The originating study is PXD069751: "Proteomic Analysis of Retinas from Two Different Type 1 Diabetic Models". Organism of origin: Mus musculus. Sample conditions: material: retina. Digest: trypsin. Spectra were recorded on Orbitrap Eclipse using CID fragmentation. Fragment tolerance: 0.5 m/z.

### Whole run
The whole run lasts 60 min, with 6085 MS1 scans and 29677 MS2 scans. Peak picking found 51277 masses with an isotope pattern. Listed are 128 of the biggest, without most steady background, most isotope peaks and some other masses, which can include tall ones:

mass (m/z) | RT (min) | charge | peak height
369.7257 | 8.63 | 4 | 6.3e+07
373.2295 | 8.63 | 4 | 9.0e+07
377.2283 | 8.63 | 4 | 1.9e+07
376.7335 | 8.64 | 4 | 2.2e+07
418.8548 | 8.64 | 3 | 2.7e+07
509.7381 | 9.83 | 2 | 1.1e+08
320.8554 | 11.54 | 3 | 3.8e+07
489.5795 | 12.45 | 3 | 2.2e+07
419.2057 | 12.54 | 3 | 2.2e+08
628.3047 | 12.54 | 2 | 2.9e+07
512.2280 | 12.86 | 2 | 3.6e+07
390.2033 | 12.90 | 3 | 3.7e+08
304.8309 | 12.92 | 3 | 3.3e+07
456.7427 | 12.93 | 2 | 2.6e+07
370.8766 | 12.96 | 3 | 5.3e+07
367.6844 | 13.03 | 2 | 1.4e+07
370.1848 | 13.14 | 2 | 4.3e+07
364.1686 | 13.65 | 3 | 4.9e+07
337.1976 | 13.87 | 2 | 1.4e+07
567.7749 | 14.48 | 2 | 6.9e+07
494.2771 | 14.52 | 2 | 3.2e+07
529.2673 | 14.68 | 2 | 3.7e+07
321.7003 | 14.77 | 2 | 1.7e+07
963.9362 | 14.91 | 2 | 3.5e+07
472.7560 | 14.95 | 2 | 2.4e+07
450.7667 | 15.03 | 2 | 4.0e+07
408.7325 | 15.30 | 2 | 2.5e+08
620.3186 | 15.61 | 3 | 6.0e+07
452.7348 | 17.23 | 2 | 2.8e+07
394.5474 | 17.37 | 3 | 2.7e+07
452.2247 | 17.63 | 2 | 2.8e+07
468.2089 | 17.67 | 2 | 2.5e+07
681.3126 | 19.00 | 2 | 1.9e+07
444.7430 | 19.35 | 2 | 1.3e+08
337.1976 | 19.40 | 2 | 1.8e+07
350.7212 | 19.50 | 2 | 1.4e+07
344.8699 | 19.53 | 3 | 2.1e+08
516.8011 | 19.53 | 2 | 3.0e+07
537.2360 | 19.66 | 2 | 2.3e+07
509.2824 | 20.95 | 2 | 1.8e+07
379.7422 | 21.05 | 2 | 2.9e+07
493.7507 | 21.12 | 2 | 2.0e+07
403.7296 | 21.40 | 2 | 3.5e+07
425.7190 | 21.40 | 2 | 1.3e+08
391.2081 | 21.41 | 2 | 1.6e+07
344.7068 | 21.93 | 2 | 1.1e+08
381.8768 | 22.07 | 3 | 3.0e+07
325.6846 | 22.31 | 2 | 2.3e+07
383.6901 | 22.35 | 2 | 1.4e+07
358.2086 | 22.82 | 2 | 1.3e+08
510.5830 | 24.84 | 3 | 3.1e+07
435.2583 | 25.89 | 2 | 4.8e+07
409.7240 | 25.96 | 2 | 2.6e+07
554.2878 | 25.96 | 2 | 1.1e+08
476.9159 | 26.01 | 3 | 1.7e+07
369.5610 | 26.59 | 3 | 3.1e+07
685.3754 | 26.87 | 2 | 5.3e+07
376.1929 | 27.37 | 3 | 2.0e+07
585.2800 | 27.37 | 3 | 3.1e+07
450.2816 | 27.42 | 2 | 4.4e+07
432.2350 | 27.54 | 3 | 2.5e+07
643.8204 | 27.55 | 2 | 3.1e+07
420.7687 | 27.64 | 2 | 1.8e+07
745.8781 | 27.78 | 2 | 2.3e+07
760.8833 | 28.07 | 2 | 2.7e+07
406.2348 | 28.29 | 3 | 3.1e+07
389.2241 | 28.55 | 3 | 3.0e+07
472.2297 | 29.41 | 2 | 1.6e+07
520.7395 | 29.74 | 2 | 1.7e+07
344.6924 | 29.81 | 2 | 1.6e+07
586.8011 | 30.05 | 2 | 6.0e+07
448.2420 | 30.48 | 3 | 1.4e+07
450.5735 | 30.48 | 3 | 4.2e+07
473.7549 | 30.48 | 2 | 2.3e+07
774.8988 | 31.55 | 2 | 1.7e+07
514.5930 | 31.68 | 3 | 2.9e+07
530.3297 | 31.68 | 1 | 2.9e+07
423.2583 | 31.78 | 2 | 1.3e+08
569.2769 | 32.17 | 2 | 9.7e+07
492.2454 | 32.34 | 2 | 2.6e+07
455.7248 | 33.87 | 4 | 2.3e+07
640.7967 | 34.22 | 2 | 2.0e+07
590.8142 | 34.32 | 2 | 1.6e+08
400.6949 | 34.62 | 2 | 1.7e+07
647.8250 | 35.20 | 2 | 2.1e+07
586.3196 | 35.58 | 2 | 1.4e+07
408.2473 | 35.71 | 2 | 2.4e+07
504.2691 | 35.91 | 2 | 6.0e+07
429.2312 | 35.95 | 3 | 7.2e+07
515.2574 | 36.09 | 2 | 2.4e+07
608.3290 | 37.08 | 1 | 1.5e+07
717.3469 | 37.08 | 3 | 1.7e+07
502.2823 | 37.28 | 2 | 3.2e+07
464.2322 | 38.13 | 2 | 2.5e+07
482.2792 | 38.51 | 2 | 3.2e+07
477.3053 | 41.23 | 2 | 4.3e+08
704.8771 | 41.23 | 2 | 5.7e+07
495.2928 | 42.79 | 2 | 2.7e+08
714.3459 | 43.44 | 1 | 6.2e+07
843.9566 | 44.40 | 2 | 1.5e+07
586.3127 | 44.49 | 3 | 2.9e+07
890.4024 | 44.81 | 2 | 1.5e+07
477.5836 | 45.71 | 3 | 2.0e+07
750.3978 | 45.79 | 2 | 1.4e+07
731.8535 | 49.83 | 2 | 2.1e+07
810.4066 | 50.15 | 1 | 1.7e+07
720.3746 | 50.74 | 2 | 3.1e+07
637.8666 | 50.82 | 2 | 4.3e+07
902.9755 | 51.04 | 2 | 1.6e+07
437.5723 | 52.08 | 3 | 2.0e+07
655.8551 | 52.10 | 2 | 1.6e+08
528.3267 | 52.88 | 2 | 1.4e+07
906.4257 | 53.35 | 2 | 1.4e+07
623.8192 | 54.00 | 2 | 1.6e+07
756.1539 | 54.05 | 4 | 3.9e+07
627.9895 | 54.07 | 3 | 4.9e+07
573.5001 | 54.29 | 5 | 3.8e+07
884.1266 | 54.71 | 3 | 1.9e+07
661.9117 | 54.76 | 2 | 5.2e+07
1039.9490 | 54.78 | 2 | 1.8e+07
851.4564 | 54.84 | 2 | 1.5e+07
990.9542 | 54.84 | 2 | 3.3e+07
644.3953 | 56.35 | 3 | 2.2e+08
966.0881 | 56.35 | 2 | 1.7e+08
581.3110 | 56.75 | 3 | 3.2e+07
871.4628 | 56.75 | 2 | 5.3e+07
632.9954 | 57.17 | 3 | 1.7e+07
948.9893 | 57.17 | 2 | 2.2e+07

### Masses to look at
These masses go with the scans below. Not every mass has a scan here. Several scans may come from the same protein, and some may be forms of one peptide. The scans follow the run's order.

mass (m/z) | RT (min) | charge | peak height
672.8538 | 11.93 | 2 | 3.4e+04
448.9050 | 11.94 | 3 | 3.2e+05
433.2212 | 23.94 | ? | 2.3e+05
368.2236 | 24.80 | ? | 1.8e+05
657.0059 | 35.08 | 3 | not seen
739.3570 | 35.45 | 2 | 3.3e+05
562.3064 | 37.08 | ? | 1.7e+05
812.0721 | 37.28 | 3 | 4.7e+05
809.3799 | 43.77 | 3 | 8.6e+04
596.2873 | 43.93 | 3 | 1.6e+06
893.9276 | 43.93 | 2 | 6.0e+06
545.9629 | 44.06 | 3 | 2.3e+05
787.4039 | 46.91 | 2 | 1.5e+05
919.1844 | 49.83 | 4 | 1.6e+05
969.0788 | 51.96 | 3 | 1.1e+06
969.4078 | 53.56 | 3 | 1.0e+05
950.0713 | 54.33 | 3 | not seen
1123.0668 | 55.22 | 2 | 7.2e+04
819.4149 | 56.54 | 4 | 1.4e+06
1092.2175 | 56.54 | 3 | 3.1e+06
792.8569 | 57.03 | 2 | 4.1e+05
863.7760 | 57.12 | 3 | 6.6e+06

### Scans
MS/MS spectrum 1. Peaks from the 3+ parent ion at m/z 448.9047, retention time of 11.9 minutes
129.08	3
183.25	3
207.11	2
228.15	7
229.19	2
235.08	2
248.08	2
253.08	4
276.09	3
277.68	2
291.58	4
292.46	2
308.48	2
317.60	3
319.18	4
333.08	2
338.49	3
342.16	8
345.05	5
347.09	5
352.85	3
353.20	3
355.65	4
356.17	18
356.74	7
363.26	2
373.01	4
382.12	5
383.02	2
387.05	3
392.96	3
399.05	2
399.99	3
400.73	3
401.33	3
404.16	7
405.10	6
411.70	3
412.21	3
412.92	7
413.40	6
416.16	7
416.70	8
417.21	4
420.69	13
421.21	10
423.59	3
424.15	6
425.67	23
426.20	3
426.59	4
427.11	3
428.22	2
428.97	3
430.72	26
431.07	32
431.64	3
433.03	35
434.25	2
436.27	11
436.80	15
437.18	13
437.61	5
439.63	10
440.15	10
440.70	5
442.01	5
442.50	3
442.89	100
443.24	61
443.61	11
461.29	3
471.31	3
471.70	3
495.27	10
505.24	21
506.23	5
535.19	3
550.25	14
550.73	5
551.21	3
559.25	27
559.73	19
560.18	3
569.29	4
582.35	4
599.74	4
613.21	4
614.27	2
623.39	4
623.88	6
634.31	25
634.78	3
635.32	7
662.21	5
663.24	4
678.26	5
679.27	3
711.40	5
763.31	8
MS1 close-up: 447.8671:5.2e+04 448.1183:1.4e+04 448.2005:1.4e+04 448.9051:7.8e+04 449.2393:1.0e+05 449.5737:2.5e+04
Ranked matches: {"VKPVASEETQEK": "99%"}
Source protein: S-arrestin (Sag, P20443)
Peak assignments: parent-H2O 3+ at 442.89; y10 2+ at 559.25; y5 at 634.31; y7 2+ at 425.67; y4 at 505.24; b7 2+ at 356.17; y10-H2O 2+ at 550.25; b8 2+ at 420.69; b5 at 495.27; y7-H2O 2+ at 416.70; y6 at 763.31; y3 at 404.16; b2 at 228.15; y4 iso1 at 506.23; b7 at 711.40; b6 at 582.35; y2 at 276.09

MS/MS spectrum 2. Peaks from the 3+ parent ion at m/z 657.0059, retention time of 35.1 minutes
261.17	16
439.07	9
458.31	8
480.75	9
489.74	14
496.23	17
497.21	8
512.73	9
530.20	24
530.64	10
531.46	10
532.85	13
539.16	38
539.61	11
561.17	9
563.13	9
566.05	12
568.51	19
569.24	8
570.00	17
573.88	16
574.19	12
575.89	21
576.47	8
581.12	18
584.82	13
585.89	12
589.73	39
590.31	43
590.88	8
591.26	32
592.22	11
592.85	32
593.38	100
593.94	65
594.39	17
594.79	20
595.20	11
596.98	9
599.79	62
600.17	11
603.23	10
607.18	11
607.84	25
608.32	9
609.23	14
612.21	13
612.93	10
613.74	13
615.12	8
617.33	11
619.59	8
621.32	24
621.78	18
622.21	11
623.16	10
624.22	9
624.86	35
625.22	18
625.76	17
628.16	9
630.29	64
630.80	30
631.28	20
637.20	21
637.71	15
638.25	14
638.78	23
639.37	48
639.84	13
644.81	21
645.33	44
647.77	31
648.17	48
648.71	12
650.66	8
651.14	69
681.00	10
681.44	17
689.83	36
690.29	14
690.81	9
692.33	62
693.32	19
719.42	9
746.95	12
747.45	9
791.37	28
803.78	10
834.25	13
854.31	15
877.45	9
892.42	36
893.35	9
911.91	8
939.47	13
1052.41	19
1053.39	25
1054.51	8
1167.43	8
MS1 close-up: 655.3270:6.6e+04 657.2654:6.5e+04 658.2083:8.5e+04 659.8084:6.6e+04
Ranked matches: {"FHGEPIPVTVTVTNNTDK": "99%"}
Source protein: S-arrestin (Sag, P20443)
Peak assignments: parent-H2O 3+ at 651.14; b12-H2O 2+ at 630.29; y6 at 692.33; b12 2+ at 639.37; y12 2+ at 645.33; b11 2+ at 590.31; b10 2+ at 539.16; y8 at 892.42; b13 2+ at 689.83; y7 at 791.37; y6 iso1 at 693.32; y9 2+ at 496.23; b9 2+ at 489.74; b14 2+ at 746.95; y8 iso1 at 893.35; b8 at 877.45; b17 2+ or y17 2+ at 911.91

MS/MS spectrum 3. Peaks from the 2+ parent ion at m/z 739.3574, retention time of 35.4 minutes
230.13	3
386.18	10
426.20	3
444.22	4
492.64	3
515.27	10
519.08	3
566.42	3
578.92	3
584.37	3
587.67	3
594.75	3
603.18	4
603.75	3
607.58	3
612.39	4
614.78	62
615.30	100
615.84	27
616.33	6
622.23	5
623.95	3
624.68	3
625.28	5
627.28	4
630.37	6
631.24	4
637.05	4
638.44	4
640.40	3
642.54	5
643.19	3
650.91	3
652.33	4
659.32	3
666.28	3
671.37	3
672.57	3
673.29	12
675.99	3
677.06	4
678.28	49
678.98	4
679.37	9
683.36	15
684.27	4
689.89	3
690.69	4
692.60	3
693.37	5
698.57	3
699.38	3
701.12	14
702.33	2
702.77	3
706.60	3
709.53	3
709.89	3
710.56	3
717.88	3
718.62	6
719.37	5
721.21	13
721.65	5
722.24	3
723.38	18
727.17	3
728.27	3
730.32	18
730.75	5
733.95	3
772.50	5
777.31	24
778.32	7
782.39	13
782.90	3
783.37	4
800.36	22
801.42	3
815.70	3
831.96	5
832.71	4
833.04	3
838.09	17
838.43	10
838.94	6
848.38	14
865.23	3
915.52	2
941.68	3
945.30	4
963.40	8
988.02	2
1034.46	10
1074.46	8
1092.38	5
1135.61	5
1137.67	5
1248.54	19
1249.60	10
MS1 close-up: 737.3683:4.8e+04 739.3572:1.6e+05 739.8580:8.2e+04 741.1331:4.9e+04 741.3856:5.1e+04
Ranked matches: {"VEGGTWAVYERPN": "99%"}
Source protein: Gamma-crystallin S (Crygs, O35486)
Peak assignments: y5 at 678.28; y6 at 777.31; b8 at 800.36; b11 at 1248.54; parent-H2O 2+ at 730.32; b7-H2O at 683.36; y7 at 848.38; b8-H2O at 782.39; a7 or b12 2+ at 673.29; y11 at 1249.60; y8 at 1034.46; y3 at 386.18; y4 at 515.27; b9 at 963.40; b10-H2O at 1074.46; y6 iso1 at 778.32; b6 at 630.37; y9 at 1135.61; b10 at 1092.38; b7-H2O iso1 at 684.27; b5 at 444.22; b5-H2O at 426.20; y2 at 230.13; b8 iso1 at 801.42

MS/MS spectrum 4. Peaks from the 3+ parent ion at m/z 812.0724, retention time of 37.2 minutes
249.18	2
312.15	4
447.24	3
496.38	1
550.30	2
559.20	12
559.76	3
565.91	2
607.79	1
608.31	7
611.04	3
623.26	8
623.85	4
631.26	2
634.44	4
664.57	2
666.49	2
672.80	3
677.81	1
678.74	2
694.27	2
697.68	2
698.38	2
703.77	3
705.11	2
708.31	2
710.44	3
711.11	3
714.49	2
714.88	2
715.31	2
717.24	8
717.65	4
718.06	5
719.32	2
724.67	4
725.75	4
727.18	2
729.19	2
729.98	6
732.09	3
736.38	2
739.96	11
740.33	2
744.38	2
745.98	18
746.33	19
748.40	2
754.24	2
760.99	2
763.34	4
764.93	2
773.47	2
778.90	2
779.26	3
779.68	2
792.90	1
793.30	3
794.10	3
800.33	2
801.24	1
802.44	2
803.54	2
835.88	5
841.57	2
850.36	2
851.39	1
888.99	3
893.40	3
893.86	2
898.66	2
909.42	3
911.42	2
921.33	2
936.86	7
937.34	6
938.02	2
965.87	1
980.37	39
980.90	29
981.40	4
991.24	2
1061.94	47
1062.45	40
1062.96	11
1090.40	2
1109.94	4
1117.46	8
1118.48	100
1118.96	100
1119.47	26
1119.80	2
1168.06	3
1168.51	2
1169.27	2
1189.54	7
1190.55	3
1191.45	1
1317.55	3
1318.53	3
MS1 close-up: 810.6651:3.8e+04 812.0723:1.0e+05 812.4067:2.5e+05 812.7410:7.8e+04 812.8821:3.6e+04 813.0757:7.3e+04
Relative to scan 1, this peptide measures about 1089.50 Da heavier. Shared peaks include scan 1's y5, y6 and y10 2+. Shifted by that mass: scan 1's b2 to 1317.55 (b11 here).
Ranked matches: {"VVLYSSDYYVKPVASEETQEK": "99%"}
Source protein: S-arrestin (Sag, P20443)
Peak assignments: y19 2+ at 1118.96; y18 2+ at 1061.94; y17 2+ at 980.37; y10 2+ at 559.20; y10 at 1117.46; y11 2+ at 623.26; b10 at 1189.54; y16 2+ at 936.86; y14 2+ at 835.88; y6 at 763.34; y5 at 634.44; b3 at 312.15; y12 2+ at 672.80; b11 at 1317.55; b11 iso1 at 1318.53; y15 2+ at 893.40; b10 iso1 at 1190.55; y20 2+ at 1168.06; b8-H2O at 909.42; b9 at 1090.40; y7 at 850.36; y8 at 921.33; y7 iso1 at 851.39

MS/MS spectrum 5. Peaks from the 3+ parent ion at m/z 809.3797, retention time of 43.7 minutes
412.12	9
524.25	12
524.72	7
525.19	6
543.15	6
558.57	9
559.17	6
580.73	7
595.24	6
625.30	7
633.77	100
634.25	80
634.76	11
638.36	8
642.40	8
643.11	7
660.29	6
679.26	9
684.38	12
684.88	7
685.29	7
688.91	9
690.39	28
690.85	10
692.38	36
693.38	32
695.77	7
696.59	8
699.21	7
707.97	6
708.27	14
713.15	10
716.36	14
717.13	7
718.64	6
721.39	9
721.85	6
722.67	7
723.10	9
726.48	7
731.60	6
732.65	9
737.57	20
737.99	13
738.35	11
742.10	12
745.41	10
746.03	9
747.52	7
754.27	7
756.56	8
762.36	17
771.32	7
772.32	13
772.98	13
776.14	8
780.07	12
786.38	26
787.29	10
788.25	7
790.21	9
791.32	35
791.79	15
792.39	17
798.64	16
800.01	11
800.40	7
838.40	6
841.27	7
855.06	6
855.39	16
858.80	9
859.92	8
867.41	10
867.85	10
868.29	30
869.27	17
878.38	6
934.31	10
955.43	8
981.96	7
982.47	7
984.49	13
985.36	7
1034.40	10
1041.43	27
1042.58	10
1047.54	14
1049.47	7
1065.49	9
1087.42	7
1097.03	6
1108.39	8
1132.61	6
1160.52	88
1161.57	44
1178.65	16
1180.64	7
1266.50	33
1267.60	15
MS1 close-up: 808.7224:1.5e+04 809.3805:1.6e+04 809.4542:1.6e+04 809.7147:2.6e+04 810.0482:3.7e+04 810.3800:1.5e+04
Ranked matches: {"PNFSGHMYILPQGEYPEYQR": "99%"}
Source protein: Gamma-crystallin S (Crygs, O35486)
Peak assignments: y10 2+ at 633.77; b10 at 1160.52; b10 iso1 at 1161.57; y5 at 692.38; y10 at 1266.50; b15 2+ at 868.29; y11 2+ at 690.39; y8 at 1041.43; b14 2+ at 786.38; y6 at 855.39; y10 iso1 at 1267.60; b9 at 1047.54; y7 at 984.49; b9 2+ at 524.25; y17 2+ at 1034.40; y8 iso1 at 1042.58; b8 at 934.31; b7 at 771.32; b7-NH3 at 754.27; b10 2+ at 580.73; y7 iso1 at 985.36; b13 2+ at 721.85; y6-NH3 at 838.40; y4 at 595.24

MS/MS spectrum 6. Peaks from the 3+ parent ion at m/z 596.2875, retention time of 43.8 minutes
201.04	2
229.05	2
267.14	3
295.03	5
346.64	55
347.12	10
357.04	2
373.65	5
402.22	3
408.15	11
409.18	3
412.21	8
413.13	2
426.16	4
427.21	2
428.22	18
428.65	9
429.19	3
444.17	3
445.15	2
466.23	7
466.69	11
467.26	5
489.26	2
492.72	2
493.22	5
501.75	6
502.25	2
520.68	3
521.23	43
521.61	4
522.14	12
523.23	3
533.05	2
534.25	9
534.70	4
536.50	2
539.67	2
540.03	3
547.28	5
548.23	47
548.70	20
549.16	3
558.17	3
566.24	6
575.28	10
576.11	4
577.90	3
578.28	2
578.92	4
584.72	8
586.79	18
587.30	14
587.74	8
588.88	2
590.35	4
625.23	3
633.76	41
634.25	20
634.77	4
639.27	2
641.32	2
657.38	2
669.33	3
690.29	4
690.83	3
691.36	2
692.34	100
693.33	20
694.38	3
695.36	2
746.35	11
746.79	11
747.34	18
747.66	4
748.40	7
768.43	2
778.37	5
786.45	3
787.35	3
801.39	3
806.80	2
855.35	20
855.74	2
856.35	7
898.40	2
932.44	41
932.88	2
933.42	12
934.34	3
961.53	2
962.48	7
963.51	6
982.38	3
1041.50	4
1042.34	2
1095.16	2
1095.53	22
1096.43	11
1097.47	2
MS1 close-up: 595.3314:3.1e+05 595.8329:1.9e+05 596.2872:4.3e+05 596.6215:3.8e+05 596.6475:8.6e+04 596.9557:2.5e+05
Against scan 5, this peptide measures about 639.28 Da lighter. The peaks in common include scan 5's y5, y6, y8, y10 2+ and y11 2+. Moved by the same mass, divided by the ion's charge: scan 5's b8 to 295.03 (b2 here), b9 to 408.15 (b3 here), b13 2+ to 402.22 (b7 2+ here), b14 2+ to 466.69 (b8 2+ here), b15 2+ to 548.23 (b9 2+ here).
Ranked matches: {"MYILPQGEYPEYQR": "99%"}
Source protein: Gamma-crystallin S (Crygs, O35486)
Peak assignments: y5 at 692.34; y5 2+ at 346.64; b9 2+ at 548.23; b4 or y8 2+ at 521.23; b8 at 932.44; y10 2+ at 633.76; b9 at 1095.53; y6 at 855.35; y5 iso1 at 693.33; y6 2+ at 428.22; y12 2+ at 747.34; b6 at 746.35; b9 iso1 at 1096.43; b3 at 408.15; b8 2+ at 466.69; y3 at 466.23; b2 at 295.03; y11 2+ at 690.29; y8 at 1041.50; a2 at 267.14; b3 iso1 at 409.18; b7 2+ at 402.22; y4-NH3 at 578.28; y7 2+ at 492.72; y8 iso1 at 1042.34

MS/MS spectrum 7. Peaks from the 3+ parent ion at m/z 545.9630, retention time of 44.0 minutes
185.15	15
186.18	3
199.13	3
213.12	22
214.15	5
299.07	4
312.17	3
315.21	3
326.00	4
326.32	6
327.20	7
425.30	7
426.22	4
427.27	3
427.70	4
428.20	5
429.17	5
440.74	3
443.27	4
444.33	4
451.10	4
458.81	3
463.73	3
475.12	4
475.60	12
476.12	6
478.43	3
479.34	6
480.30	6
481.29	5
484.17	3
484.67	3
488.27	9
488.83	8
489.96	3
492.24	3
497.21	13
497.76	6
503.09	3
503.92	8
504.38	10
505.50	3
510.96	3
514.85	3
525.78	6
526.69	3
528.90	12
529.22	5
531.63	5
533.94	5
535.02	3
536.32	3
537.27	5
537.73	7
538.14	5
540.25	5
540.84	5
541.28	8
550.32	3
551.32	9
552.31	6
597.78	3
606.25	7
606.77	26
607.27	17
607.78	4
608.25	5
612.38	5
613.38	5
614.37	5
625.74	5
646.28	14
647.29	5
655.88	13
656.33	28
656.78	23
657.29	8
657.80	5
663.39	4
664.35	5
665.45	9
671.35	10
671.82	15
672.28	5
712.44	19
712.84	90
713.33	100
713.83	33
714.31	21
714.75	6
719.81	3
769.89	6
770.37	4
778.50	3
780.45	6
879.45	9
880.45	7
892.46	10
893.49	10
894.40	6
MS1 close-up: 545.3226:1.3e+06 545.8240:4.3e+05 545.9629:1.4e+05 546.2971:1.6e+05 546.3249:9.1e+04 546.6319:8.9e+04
Ranked matches: {"VLLVIDEPHTDWAK": "25%", "YYPINESLASLPLR": "10%", "anything else": "65%"}
Another sequence also explains some of the peaks.
Peak assignments for the first candidate: y12 2+ at 712.84; y10 2+ at 606.77; b2 at 213.12; a2 at 185.15; y11 2+ at 655.88; y12 3+ at 475.60; b8 at 879.45; b4 at 425.30; b3 at 326.32

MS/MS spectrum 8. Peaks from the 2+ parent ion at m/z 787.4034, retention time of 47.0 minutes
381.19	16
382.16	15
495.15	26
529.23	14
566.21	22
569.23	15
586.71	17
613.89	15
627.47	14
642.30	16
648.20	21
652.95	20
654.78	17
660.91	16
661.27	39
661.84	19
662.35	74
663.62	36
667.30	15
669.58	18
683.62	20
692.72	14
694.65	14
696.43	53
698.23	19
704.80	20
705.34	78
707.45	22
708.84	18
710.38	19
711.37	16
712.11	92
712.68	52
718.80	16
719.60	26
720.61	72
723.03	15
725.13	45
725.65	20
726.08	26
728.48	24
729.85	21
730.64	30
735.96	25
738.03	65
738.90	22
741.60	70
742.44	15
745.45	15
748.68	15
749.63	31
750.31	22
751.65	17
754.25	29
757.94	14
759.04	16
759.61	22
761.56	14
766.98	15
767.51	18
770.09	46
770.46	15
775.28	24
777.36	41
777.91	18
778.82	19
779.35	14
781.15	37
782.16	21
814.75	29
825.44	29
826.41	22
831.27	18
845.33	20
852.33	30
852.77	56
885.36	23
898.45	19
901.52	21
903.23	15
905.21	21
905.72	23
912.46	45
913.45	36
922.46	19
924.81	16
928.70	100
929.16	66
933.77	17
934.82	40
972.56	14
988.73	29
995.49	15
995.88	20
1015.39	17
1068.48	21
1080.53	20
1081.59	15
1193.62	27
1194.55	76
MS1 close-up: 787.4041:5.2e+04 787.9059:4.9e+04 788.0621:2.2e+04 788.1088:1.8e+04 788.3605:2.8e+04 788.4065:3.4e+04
Ranked matches: {"KPVDWGAASPAIQSF": "60%", "anything else": "40%"}
Source protein: Gamma-crystallin S (Crygs, O35486), if the peptide is right
Peak assignments: y6 at 662.35; b9 at 912.46; y7 at 749.63; b7 at 754.25; b8 at 825.44; b12 at 1193.62; b11 at 1080.53; y3 at 381.19; b11 iso1 at 1081.59

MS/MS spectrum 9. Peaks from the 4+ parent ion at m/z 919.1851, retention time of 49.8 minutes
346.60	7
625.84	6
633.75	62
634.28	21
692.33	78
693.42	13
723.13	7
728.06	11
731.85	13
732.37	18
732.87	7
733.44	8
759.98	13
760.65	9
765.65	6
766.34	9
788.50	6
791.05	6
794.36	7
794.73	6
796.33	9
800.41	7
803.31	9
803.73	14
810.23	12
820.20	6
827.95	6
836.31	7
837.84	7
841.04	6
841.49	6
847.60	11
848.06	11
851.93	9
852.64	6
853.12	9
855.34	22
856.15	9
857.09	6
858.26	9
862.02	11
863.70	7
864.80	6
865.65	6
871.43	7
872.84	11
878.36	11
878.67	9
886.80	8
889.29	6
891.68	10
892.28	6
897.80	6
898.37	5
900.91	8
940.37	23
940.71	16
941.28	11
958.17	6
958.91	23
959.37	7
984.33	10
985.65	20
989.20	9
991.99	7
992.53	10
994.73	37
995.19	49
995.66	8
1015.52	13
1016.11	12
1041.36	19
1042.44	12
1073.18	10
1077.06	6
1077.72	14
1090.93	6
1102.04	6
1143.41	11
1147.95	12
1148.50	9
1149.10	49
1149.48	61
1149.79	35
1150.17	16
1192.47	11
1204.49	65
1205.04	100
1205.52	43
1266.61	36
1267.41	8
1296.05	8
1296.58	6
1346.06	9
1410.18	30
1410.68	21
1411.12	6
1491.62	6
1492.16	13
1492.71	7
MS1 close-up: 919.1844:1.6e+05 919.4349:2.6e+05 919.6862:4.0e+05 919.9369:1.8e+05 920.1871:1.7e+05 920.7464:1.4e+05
Relative to scan 5, this peptide measures about 1247.59 Da heavier. Recurring here: that scan's y5, y6, y7, y8, y10 and y10 2+. Moved by the same mass, divided by the ion's charge: scan 5's b9 2+ to 1147.95 (b20 2+ here), b13 2+ to 1346.06 (b24 2+ here), b14 2+ to 1410.18 (b25 2+ here), b15 2+ to 1492.16 (b26 2+ here).
Ranked matches: {"VEGGTWAVYERPNFSGHMYILPQGEYPEYQR": "99%"}
Source protein: Gamma-crystallin S (Crygs, O35486)
Peak assignments: b21 2+ at 1205.04; y5 at 692.33; y10 2+ at 633.75; y29 3+ at 1149.48; b26 3+ at 995.19; y10 at 1266.61; b25 2+ at 1410.18; y23 3+ at 958.91; y6 at 855.34; y8 at 1041.36; b25 3+ at 940.71; y26 3+ at 1077.72; b26 2+ at 1492.16; y5 iso1 at 693.42; y8 iso1 at 1042.44; b20 2+ at 1147.95; y30 3+ at 1192.47; b15 2+ at 847.60; y7 at 984.33; b23 3+ at 878.67; y6 iso1 at 856.15; b24 2+ at 1346.06; y10 iso1 at 1267.41; y12 at 1492.71; y5 2+ at 346.60; b8 at 800.41

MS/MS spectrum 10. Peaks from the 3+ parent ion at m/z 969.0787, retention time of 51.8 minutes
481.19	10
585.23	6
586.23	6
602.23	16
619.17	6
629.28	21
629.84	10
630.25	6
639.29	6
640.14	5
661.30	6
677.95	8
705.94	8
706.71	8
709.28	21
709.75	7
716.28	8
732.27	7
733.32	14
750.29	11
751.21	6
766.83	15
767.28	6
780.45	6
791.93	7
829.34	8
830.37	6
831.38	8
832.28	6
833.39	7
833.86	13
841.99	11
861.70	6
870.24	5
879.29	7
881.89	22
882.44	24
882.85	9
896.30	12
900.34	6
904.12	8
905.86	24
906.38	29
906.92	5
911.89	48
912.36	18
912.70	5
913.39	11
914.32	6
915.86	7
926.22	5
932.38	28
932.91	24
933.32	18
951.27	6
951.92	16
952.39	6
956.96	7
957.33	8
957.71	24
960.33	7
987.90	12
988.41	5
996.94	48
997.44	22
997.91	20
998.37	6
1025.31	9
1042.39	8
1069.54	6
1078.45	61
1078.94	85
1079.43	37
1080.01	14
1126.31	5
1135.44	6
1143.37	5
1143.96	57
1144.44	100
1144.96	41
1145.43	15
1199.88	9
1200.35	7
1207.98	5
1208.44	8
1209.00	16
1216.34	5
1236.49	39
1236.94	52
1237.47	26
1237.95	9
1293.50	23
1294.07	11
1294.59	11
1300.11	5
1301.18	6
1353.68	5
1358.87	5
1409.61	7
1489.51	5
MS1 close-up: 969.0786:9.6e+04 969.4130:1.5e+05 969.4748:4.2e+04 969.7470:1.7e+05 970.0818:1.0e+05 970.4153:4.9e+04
Ranked matches: {"GDFNGQMYETTEDC[Carbamidomethyl]PSIMEQFHLR": "99%"}
Source protein: Gamma-crystallin S (Crygs, O35486)
Peak assignments: y18 2+ at 1144.44; y17 2+ at 1078.94; y20 2+ at 1236.94; y22 3+ at 911.89; y16 2+ at 996.94; y15 2+ at 932.38; y21 2+ at 1293.50; y14 2+ at 881.89; y10 2+ at 629.28; b6-NH3 at 602.23; y12 2+ at 766.83; b7-NH3 at 733.32; b8-NH3 at 896.30; b7 at 750.29; b9-NH3 at 1025.31; y13 2+ at 831.38; b9 at 1042.39; y6 at 829.34; y7 at 960.33; b7-H2O at 732.27; b7 iso1 at 751.21; b6 at 619.17; y19 2+ at 1207.98; b10 at 1143.37

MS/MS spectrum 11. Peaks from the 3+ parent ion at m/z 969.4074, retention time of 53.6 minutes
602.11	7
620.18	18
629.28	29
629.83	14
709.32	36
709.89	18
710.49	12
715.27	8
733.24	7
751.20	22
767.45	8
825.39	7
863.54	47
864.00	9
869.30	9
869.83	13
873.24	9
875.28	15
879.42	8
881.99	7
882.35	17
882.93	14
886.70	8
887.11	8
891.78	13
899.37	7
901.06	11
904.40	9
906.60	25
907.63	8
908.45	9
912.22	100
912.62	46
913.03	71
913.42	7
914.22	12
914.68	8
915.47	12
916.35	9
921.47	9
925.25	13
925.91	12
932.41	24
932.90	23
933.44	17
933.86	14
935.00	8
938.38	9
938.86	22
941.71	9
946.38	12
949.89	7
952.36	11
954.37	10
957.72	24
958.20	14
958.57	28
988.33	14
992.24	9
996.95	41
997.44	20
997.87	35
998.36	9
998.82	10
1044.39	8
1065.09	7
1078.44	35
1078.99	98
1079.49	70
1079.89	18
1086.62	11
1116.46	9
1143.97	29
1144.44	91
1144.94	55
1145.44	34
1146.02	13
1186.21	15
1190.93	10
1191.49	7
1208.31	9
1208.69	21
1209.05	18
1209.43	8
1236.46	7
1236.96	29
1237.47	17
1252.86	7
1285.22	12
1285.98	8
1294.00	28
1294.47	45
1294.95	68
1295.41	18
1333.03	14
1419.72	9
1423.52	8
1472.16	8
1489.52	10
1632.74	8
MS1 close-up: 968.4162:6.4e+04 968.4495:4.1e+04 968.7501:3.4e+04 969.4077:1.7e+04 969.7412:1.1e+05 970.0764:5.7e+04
Against scan 10, this peptide measures about 0.99 Da heavier. The peaks in common include scan 10's y14 2+, y15 2+, y16 2+, y18 2+, y19 2+, y20 2+ and y22 3+.
Ranked matches: {"GDFN[Deamidated]GQMYETTEDC[Carbamidomethyl]PSIMEQFHLR": "60%", "GDFNGQ[Deamidated]MYETTEDC[Carbamidomethyl]PSIMEQFHLR": "20%", "anything else": "20%"}
Too few site-determining ions to place the modification firmly.
Source protein: Gamma-crystallin S (Crygs, O35486), if the peptide is right
Peak assignments for the first candidate: y22 3+ at 912.22; y21 2+ at 1294.47; y16 2+ at 996.95; y11 2+ at 709.32; y17 2+ at 1078.44; y18 2+ at 1143.97; y15 2+ at 932.41; b7 at 751.20; b6 at 620.18; b13 at 1489.52; y19 2+ at 1208.31; b16-H2O 2+ at 908.45; y20 2+ at 1236.46; b6-H2O at 602.11; y14 2+ at 881.99; b14 2+ at 825.39; b7-H2O at 733.24

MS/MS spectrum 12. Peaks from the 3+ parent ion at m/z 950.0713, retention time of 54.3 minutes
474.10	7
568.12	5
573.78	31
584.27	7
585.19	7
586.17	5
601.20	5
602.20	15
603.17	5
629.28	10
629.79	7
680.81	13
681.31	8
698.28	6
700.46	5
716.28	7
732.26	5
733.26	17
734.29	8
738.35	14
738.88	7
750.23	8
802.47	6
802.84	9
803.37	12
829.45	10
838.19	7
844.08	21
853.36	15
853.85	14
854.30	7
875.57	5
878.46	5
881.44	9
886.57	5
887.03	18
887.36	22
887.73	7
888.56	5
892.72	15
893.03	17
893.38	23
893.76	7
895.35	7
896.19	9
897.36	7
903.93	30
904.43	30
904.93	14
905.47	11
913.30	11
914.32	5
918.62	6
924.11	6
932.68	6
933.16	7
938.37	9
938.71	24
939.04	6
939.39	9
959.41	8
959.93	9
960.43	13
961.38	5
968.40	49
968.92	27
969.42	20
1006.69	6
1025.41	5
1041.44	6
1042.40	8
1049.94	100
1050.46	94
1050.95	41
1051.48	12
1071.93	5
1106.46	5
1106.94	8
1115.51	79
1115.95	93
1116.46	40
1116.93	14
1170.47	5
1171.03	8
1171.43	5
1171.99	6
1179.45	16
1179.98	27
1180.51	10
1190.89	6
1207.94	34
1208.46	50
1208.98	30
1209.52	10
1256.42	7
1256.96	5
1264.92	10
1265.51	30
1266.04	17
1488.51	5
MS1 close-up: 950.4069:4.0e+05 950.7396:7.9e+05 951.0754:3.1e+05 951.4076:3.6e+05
Compared with scan 10, the neutral mass is about 57.02 Da lighter. Recurring here: that scan's b7, b9, y6, y7 and y10 2+. Shifted by that mass, divided by the ion's charge: that scan's y12 2+ to 738.35, y13 2+ to 802.84, y14 2+ to 853.36, y15 2+ to 903.93, y16 2+ to 968.40.
Ranked matches: {"GDFNGQMYETTEDCPSIMEQFHLR": "99%"}
Source protein: Gamma-crystallin S (Crygs, O35486)
Peak assignments: y17 2+ at 1049.94; y18 2+ at 1115.95; y20 2+ at 1208.46; y16 2+ at 968.40; y15 2+ at 903.93; y21 2+ at 1265.51; y19 2+ at 1179.98; b7-NH3 at 733.26; y22 3+ at 893.03; y14 2+ at 853.36; b6-NH3 at 602.20; y12 2+ at 738.35; y11 2+ at 680.81; y7 at 960.43; b8 at 913.30; y6 at 829.45; y10 2+ at 629.28; y13 2+ at 802.84; b7 at 750.23; b7-NH3 iso1 at 734.29; b9 at 1042.40; b13 at 1488.51; y7 iso1 at 961.38; b9-NH3 at 1025.41; b7-H2O at 732.26; b6-H2O at 601.20; b6-NH3 iso1 at 603.17; b8 iso1 at 914.32

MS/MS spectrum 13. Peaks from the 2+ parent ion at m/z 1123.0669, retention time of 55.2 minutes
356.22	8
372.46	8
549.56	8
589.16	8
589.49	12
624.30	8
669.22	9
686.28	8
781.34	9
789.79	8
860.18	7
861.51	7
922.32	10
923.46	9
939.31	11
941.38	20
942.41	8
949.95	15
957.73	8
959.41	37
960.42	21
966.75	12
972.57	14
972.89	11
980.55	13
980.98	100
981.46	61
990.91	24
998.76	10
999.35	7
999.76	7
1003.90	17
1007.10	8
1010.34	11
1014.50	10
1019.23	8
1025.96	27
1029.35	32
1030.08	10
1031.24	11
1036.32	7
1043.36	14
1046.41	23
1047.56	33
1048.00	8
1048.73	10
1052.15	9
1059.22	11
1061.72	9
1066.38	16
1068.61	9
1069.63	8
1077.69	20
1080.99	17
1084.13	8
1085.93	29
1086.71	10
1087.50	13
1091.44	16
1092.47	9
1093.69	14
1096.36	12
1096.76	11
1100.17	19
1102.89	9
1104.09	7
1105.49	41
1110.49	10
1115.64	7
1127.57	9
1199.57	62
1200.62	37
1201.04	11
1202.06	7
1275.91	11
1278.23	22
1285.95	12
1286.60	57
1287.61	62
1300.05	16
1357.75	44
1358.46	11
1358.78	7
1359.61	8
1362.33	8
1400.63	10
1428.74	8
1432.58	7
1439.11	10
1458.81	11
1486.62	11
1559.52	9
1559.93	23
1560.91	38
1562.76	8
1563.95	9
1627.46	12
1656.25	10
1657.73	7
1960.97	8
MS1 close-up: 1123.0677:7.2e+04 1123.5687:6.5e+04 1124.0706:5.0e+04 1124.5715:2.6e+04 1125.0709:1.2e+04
Ranked matches: {"EVPC[Carbamidomethyl]TVTTASPLDDAVLSELK": "90%"}
Source protein: ATP synthase peripheral stalk subunit OSCP, mitochondrial (Atp5po, Q9DB20)
Peak assignments: y11 at 1199.57; y12 at 1286.60; y13 at 1357.75; y11 iso1 at 1200.62; b9 at 959.41; b10 at 1046.41; b9 iso1 at 960.42; b9-H2O at 941.38; y14 at 1458.81; b14 at 1486.62; b9-H2O iso1 at 942.41; b6 at 686.28; y5 at 589.16; a11 at 1115.64

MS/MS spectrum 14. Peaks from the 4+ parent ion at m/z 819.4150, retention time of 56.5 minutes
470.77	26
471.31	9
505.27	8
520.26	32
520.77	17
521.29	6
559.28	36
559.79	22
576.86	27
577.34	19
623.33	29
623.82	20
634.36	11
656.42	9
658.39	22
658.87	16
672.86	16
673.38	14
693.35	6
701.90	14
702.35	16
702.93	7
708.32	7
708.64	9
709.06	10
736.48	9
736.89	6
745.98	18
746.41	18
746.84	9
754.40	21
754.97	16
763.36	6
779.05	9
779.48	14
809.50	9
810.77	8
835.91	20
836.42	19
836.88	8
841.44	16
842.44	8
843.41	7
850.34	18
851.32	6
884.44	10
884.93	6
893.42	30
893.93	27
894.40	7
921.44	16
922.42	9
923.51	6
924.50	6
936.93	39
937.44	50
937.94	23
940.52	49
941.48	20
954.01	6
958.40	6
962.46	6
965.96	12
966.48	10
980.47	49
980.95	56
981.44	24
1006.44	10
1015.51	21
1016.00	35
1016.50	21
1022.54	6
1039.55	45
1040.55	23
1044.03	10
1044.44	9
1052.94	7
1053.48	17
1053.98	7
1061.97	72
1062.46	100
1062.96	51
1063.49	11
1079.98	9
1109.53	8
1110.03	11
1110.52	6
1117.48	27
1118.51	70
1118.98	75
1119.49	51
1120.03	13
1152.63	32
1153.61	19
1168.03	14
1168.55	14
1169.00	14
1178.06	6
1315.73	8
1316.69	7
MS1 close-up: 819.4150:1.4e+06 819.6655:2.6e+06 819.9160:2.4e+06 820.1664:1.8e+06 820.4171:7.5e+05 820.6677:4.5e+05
Relative to scan 4, the neutral mass is about 840.44 Da heavier. The peaks in common include scan 4's y7, y8, y10, y10 2+, y14 2+, y15 2+, y19 2+ and y20 2+. Moved by the same mass: that scan's b3 to 1152.63 (b11 here).
Ranked matches: {"VSVEQIANVVLYSSDYYVKPVASEETQEK": "99%"}
Source protein: S-arrestin (Sag, P20443)
Peak assignments: y18 2+ at 1062.46; y19 2+ at 1118.51; y17 2+ at 980.95; y16 2+ at 937.44; b9 at 940.52; b10 at 1039.55; y10 2+ at 559.28; b18 2+ at 1016.00; b11 at 1152.63; y15 2+ at 893.42; y10 at 1117.48; b10 iso1 at 1040.55; y14 2+ at 835.91; b9 iso1 at 941.48; b11 iso1 at 1153.61; y7 at 850.34; b8 at 841.44; y8 at 921.44; y20 2+ at 1168.03; b17 2+ at 965.96; y5 at 634.36; b16 2+ or y15-H2O 2+ at 884.44; y8 iso1 at 922.42; b6 at 656.42; b12 at 1315.73; b8 iso1 at 842.44; y4 at 505.27; b12 iso1 at 1316.69; y7 iso1 at 851.32; b10-NH3 at 1022.54; y6 at 763.36

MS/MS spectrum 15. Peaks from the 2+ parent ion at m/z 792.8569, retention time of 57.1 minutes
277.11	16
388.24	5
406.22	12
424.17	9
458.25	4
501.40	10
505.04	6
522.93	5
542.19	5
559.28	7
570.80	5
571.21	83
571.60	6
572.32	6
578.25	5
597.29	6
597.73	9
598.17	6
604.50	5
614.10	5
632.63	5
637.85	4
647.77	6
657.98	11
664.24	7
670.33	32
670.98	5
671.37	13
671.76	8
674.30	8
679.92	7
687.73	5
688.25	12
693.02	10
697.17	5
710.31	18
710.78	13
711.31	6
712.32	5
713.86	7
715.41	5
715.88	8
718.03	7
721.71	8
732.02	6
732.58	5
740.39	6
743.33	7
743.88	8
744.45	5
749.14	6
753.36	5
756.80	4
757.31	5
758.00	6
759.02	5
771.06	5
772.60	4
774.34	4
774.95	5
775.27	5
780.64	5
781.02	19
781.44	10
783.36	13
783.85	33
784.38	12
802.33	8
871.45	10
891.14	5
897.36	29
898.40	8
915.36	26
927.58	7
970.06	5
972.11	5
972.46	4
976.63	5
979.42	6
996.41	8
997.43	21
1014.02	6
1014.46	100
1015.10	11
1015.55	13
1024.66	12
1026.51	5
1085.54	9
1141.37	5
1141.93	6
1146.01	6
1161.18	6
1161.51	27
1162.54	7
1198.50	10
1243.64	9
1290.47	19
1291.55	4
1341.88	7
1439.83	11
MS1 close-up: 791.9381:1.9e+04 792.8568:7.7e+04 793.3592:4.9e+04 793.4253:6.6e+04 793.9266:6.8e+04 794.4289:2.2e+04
Ranked matches: {"ESVQDENLVFEEF": "99%"}
Source protein: S-arrestin (Sag, P20443)
Peak assignments: b9 at 1014.46; y4 at 571.21; parent-H2O 2+ at 783.85; y5 at 670.33; y7 at 897.36; b10 at 1161.51; b8 at 915.36; b9-NH3 at 997.43; b11 at 1290.47; y2-H2O at 277.11; y6 at 783.36; b6 at 688.25; y3-H2O at 406.22; y3 at 424.17; b7 at 802.33; b9-H2O at 996.41; b5 at 559.28; b10 iso1 at 1162.54; y8 at 1026.51; b5-NH3 at 542.19; a7 at 774.34; b11 iso1 at 1291.55

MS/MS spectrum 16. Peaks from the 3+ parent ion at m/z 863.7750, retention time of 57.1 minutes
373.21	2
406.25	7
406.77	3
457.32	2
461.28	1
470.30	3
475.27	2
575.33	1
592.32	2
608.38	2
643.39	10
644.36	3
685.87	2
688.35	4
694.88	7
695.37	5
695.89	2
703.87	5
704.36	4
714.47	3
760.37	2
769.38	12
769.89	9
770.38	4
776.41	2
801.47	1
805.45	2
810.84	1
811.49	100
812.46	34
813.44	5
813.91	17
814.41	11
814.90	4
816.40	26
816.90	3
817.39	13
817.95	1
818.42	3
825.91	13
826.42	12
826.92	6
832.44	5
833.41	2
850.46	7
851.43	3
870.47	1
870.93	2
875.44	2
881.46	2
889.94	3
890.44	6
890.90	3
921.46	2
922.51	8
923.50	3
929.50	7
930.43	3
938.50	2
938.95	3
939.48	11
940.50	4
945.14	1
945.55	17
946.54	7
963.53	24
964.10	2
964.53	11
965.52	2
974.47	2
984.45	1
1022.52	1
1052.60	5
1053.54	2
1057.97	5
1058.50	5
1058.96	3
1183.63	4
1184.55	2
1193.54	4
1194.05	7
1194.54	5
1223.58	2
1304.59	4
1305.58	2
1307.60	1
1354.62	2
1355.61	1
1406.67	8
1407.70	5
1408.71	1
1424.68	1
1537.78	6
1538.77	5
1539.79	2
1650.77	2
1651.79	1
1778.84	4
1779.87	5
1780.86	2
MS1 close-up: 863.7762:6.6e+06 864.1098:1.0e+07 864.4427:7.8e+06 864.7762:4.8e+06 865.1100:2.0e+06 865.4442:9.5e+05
Ranked matches: {"LLTFPDYLPC[Carbamidomethyl]SVMLQPAPQDVGK": "90%"}
Source protein: S-arrestin (Sag, P20443)
Peak assignments: y8 at 811.49; y8 iso1 at 812.46; b8 at 963.53; b8-H2O at 945.55; y15 2+ at 813.91; b14 2+ at 825.91; b13 2+ at 769.38; y9 at 939.48; y6 at 643.39; y9-NH3 at 922.51; b12 at 1406.67; y8 2+ at 406.25; b7 at 850.46; b8-H2O iso1 at 946.54; b12-H2O 2+ at 694.88; b16-H2O 2+ at 929.50; b13 at 1537.78; b12 iso1 at 1407.70; b7-H2O at 832.44; b12 2+ at 703.87; y19 2+ at 1057.97; y10 at 1052.60; b13 iso1 at 1538.77; b15 iso1 at 1779.87; b21 2+ at 1193.54; y9 iso1 at 940.50; y11 at 1183.63; b15 at 1778.84; b15 2+ at 889.94; y9-NH3 iso1 at 923.50; b7 iso1 at 851.43; y7 at 714.47; y9 2+ at 470.30; b14-H2O 2+ at 816.90; y6 iso1 at 644.36; b16 2+ at 938.50; y10 iso1 at 1053.54; y11 2+ at 592.32; b4-H2O at 457.32; b7-H2O iso1 at 833.41; y11 iso1 at 1184.55; b4 at 475.27; b11 at 1307.60

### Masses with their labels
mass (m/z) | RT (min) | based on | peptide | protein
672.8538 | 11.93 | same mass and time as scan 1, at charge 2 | VKPVASEETQEK | Sag
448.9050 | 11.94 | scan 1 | VKPVASEETQEK | Sag
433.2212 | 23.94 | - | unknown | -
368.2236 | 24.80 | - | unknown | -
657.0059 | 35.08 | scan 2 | FHGEPIPVTVTVTNNTDK | Sag
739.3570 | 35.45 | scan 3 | VEGGTWAVYERPN | Crygs
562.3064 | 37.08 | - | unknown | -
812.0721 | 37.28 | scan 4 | VVLYSSDYYVKPVASEETQEK | Sag
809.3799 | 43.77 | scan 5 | PNFSGHMYILPQGEYPEYQR | Crygs
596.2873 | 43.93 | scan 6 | MYILPQGEYPEYQR | Crygs
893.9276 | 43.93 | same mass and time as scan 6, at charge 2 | MYILPQGEYPEYQR | Crygs
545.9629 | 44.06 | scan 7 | VLLVIDEPHTDWAK (only a guess) | -
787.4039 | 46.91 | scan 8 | KPVDWGAASPAIQSF (uncertain) | Crygs, if the peptide is right
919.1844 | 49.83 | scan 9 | VEGGTWAVYERPNFSGHMYILPQGEYPEYQR | Crygs
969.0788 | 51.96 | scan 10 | GDFNGQMYETTEDC[Carbamidomethyl]PSIMEQFHLR | Crygs
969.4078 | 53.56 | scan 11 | GDFN[Deamidated]GQMYETTEDC[Carbamidomethyl]PSIMEQFHLR (uncertain) | Crygs, if the peptide is right
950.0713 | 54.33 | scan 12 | GDFNGQMYETTEDCPSIMEQFHLR | Crygs
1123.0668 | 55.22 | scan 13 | EVPC[Carbamidomethyl]TVTTASPLDDAVLSELK | Atp5po
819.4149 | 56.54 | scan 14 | VSVEQIANVVLYSSDYYVKPVASEETQEK | Sag
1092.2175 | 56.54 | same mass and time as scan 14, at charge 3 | VSVEQIANVVLYSSDYYVKPVASEETQEK | Sag
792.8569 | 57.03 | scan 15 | ESVQDENLVFEEF | Sag
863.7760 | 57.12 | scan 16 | LLTFPDYLPC[Carbamidomethyl]SVMLQPAPQDVGK | Sag

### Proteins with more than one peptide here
- Scans 1, 2, 4, 14, 15 and 16: 6 peptides of S-arrestin (Sag, P20443). These scans cover residues 120-142, 216-233, 240-268 and 367-379 of its 403 residues.
- Scans 3, 5, 6, 9, 10 and 12: 5 peptides of Gamma-crystallin S (Crygs, O35486). These scans cover residues 42-72 and 102-125 of its 178 residues. Scans 8 and 11 may belong here too.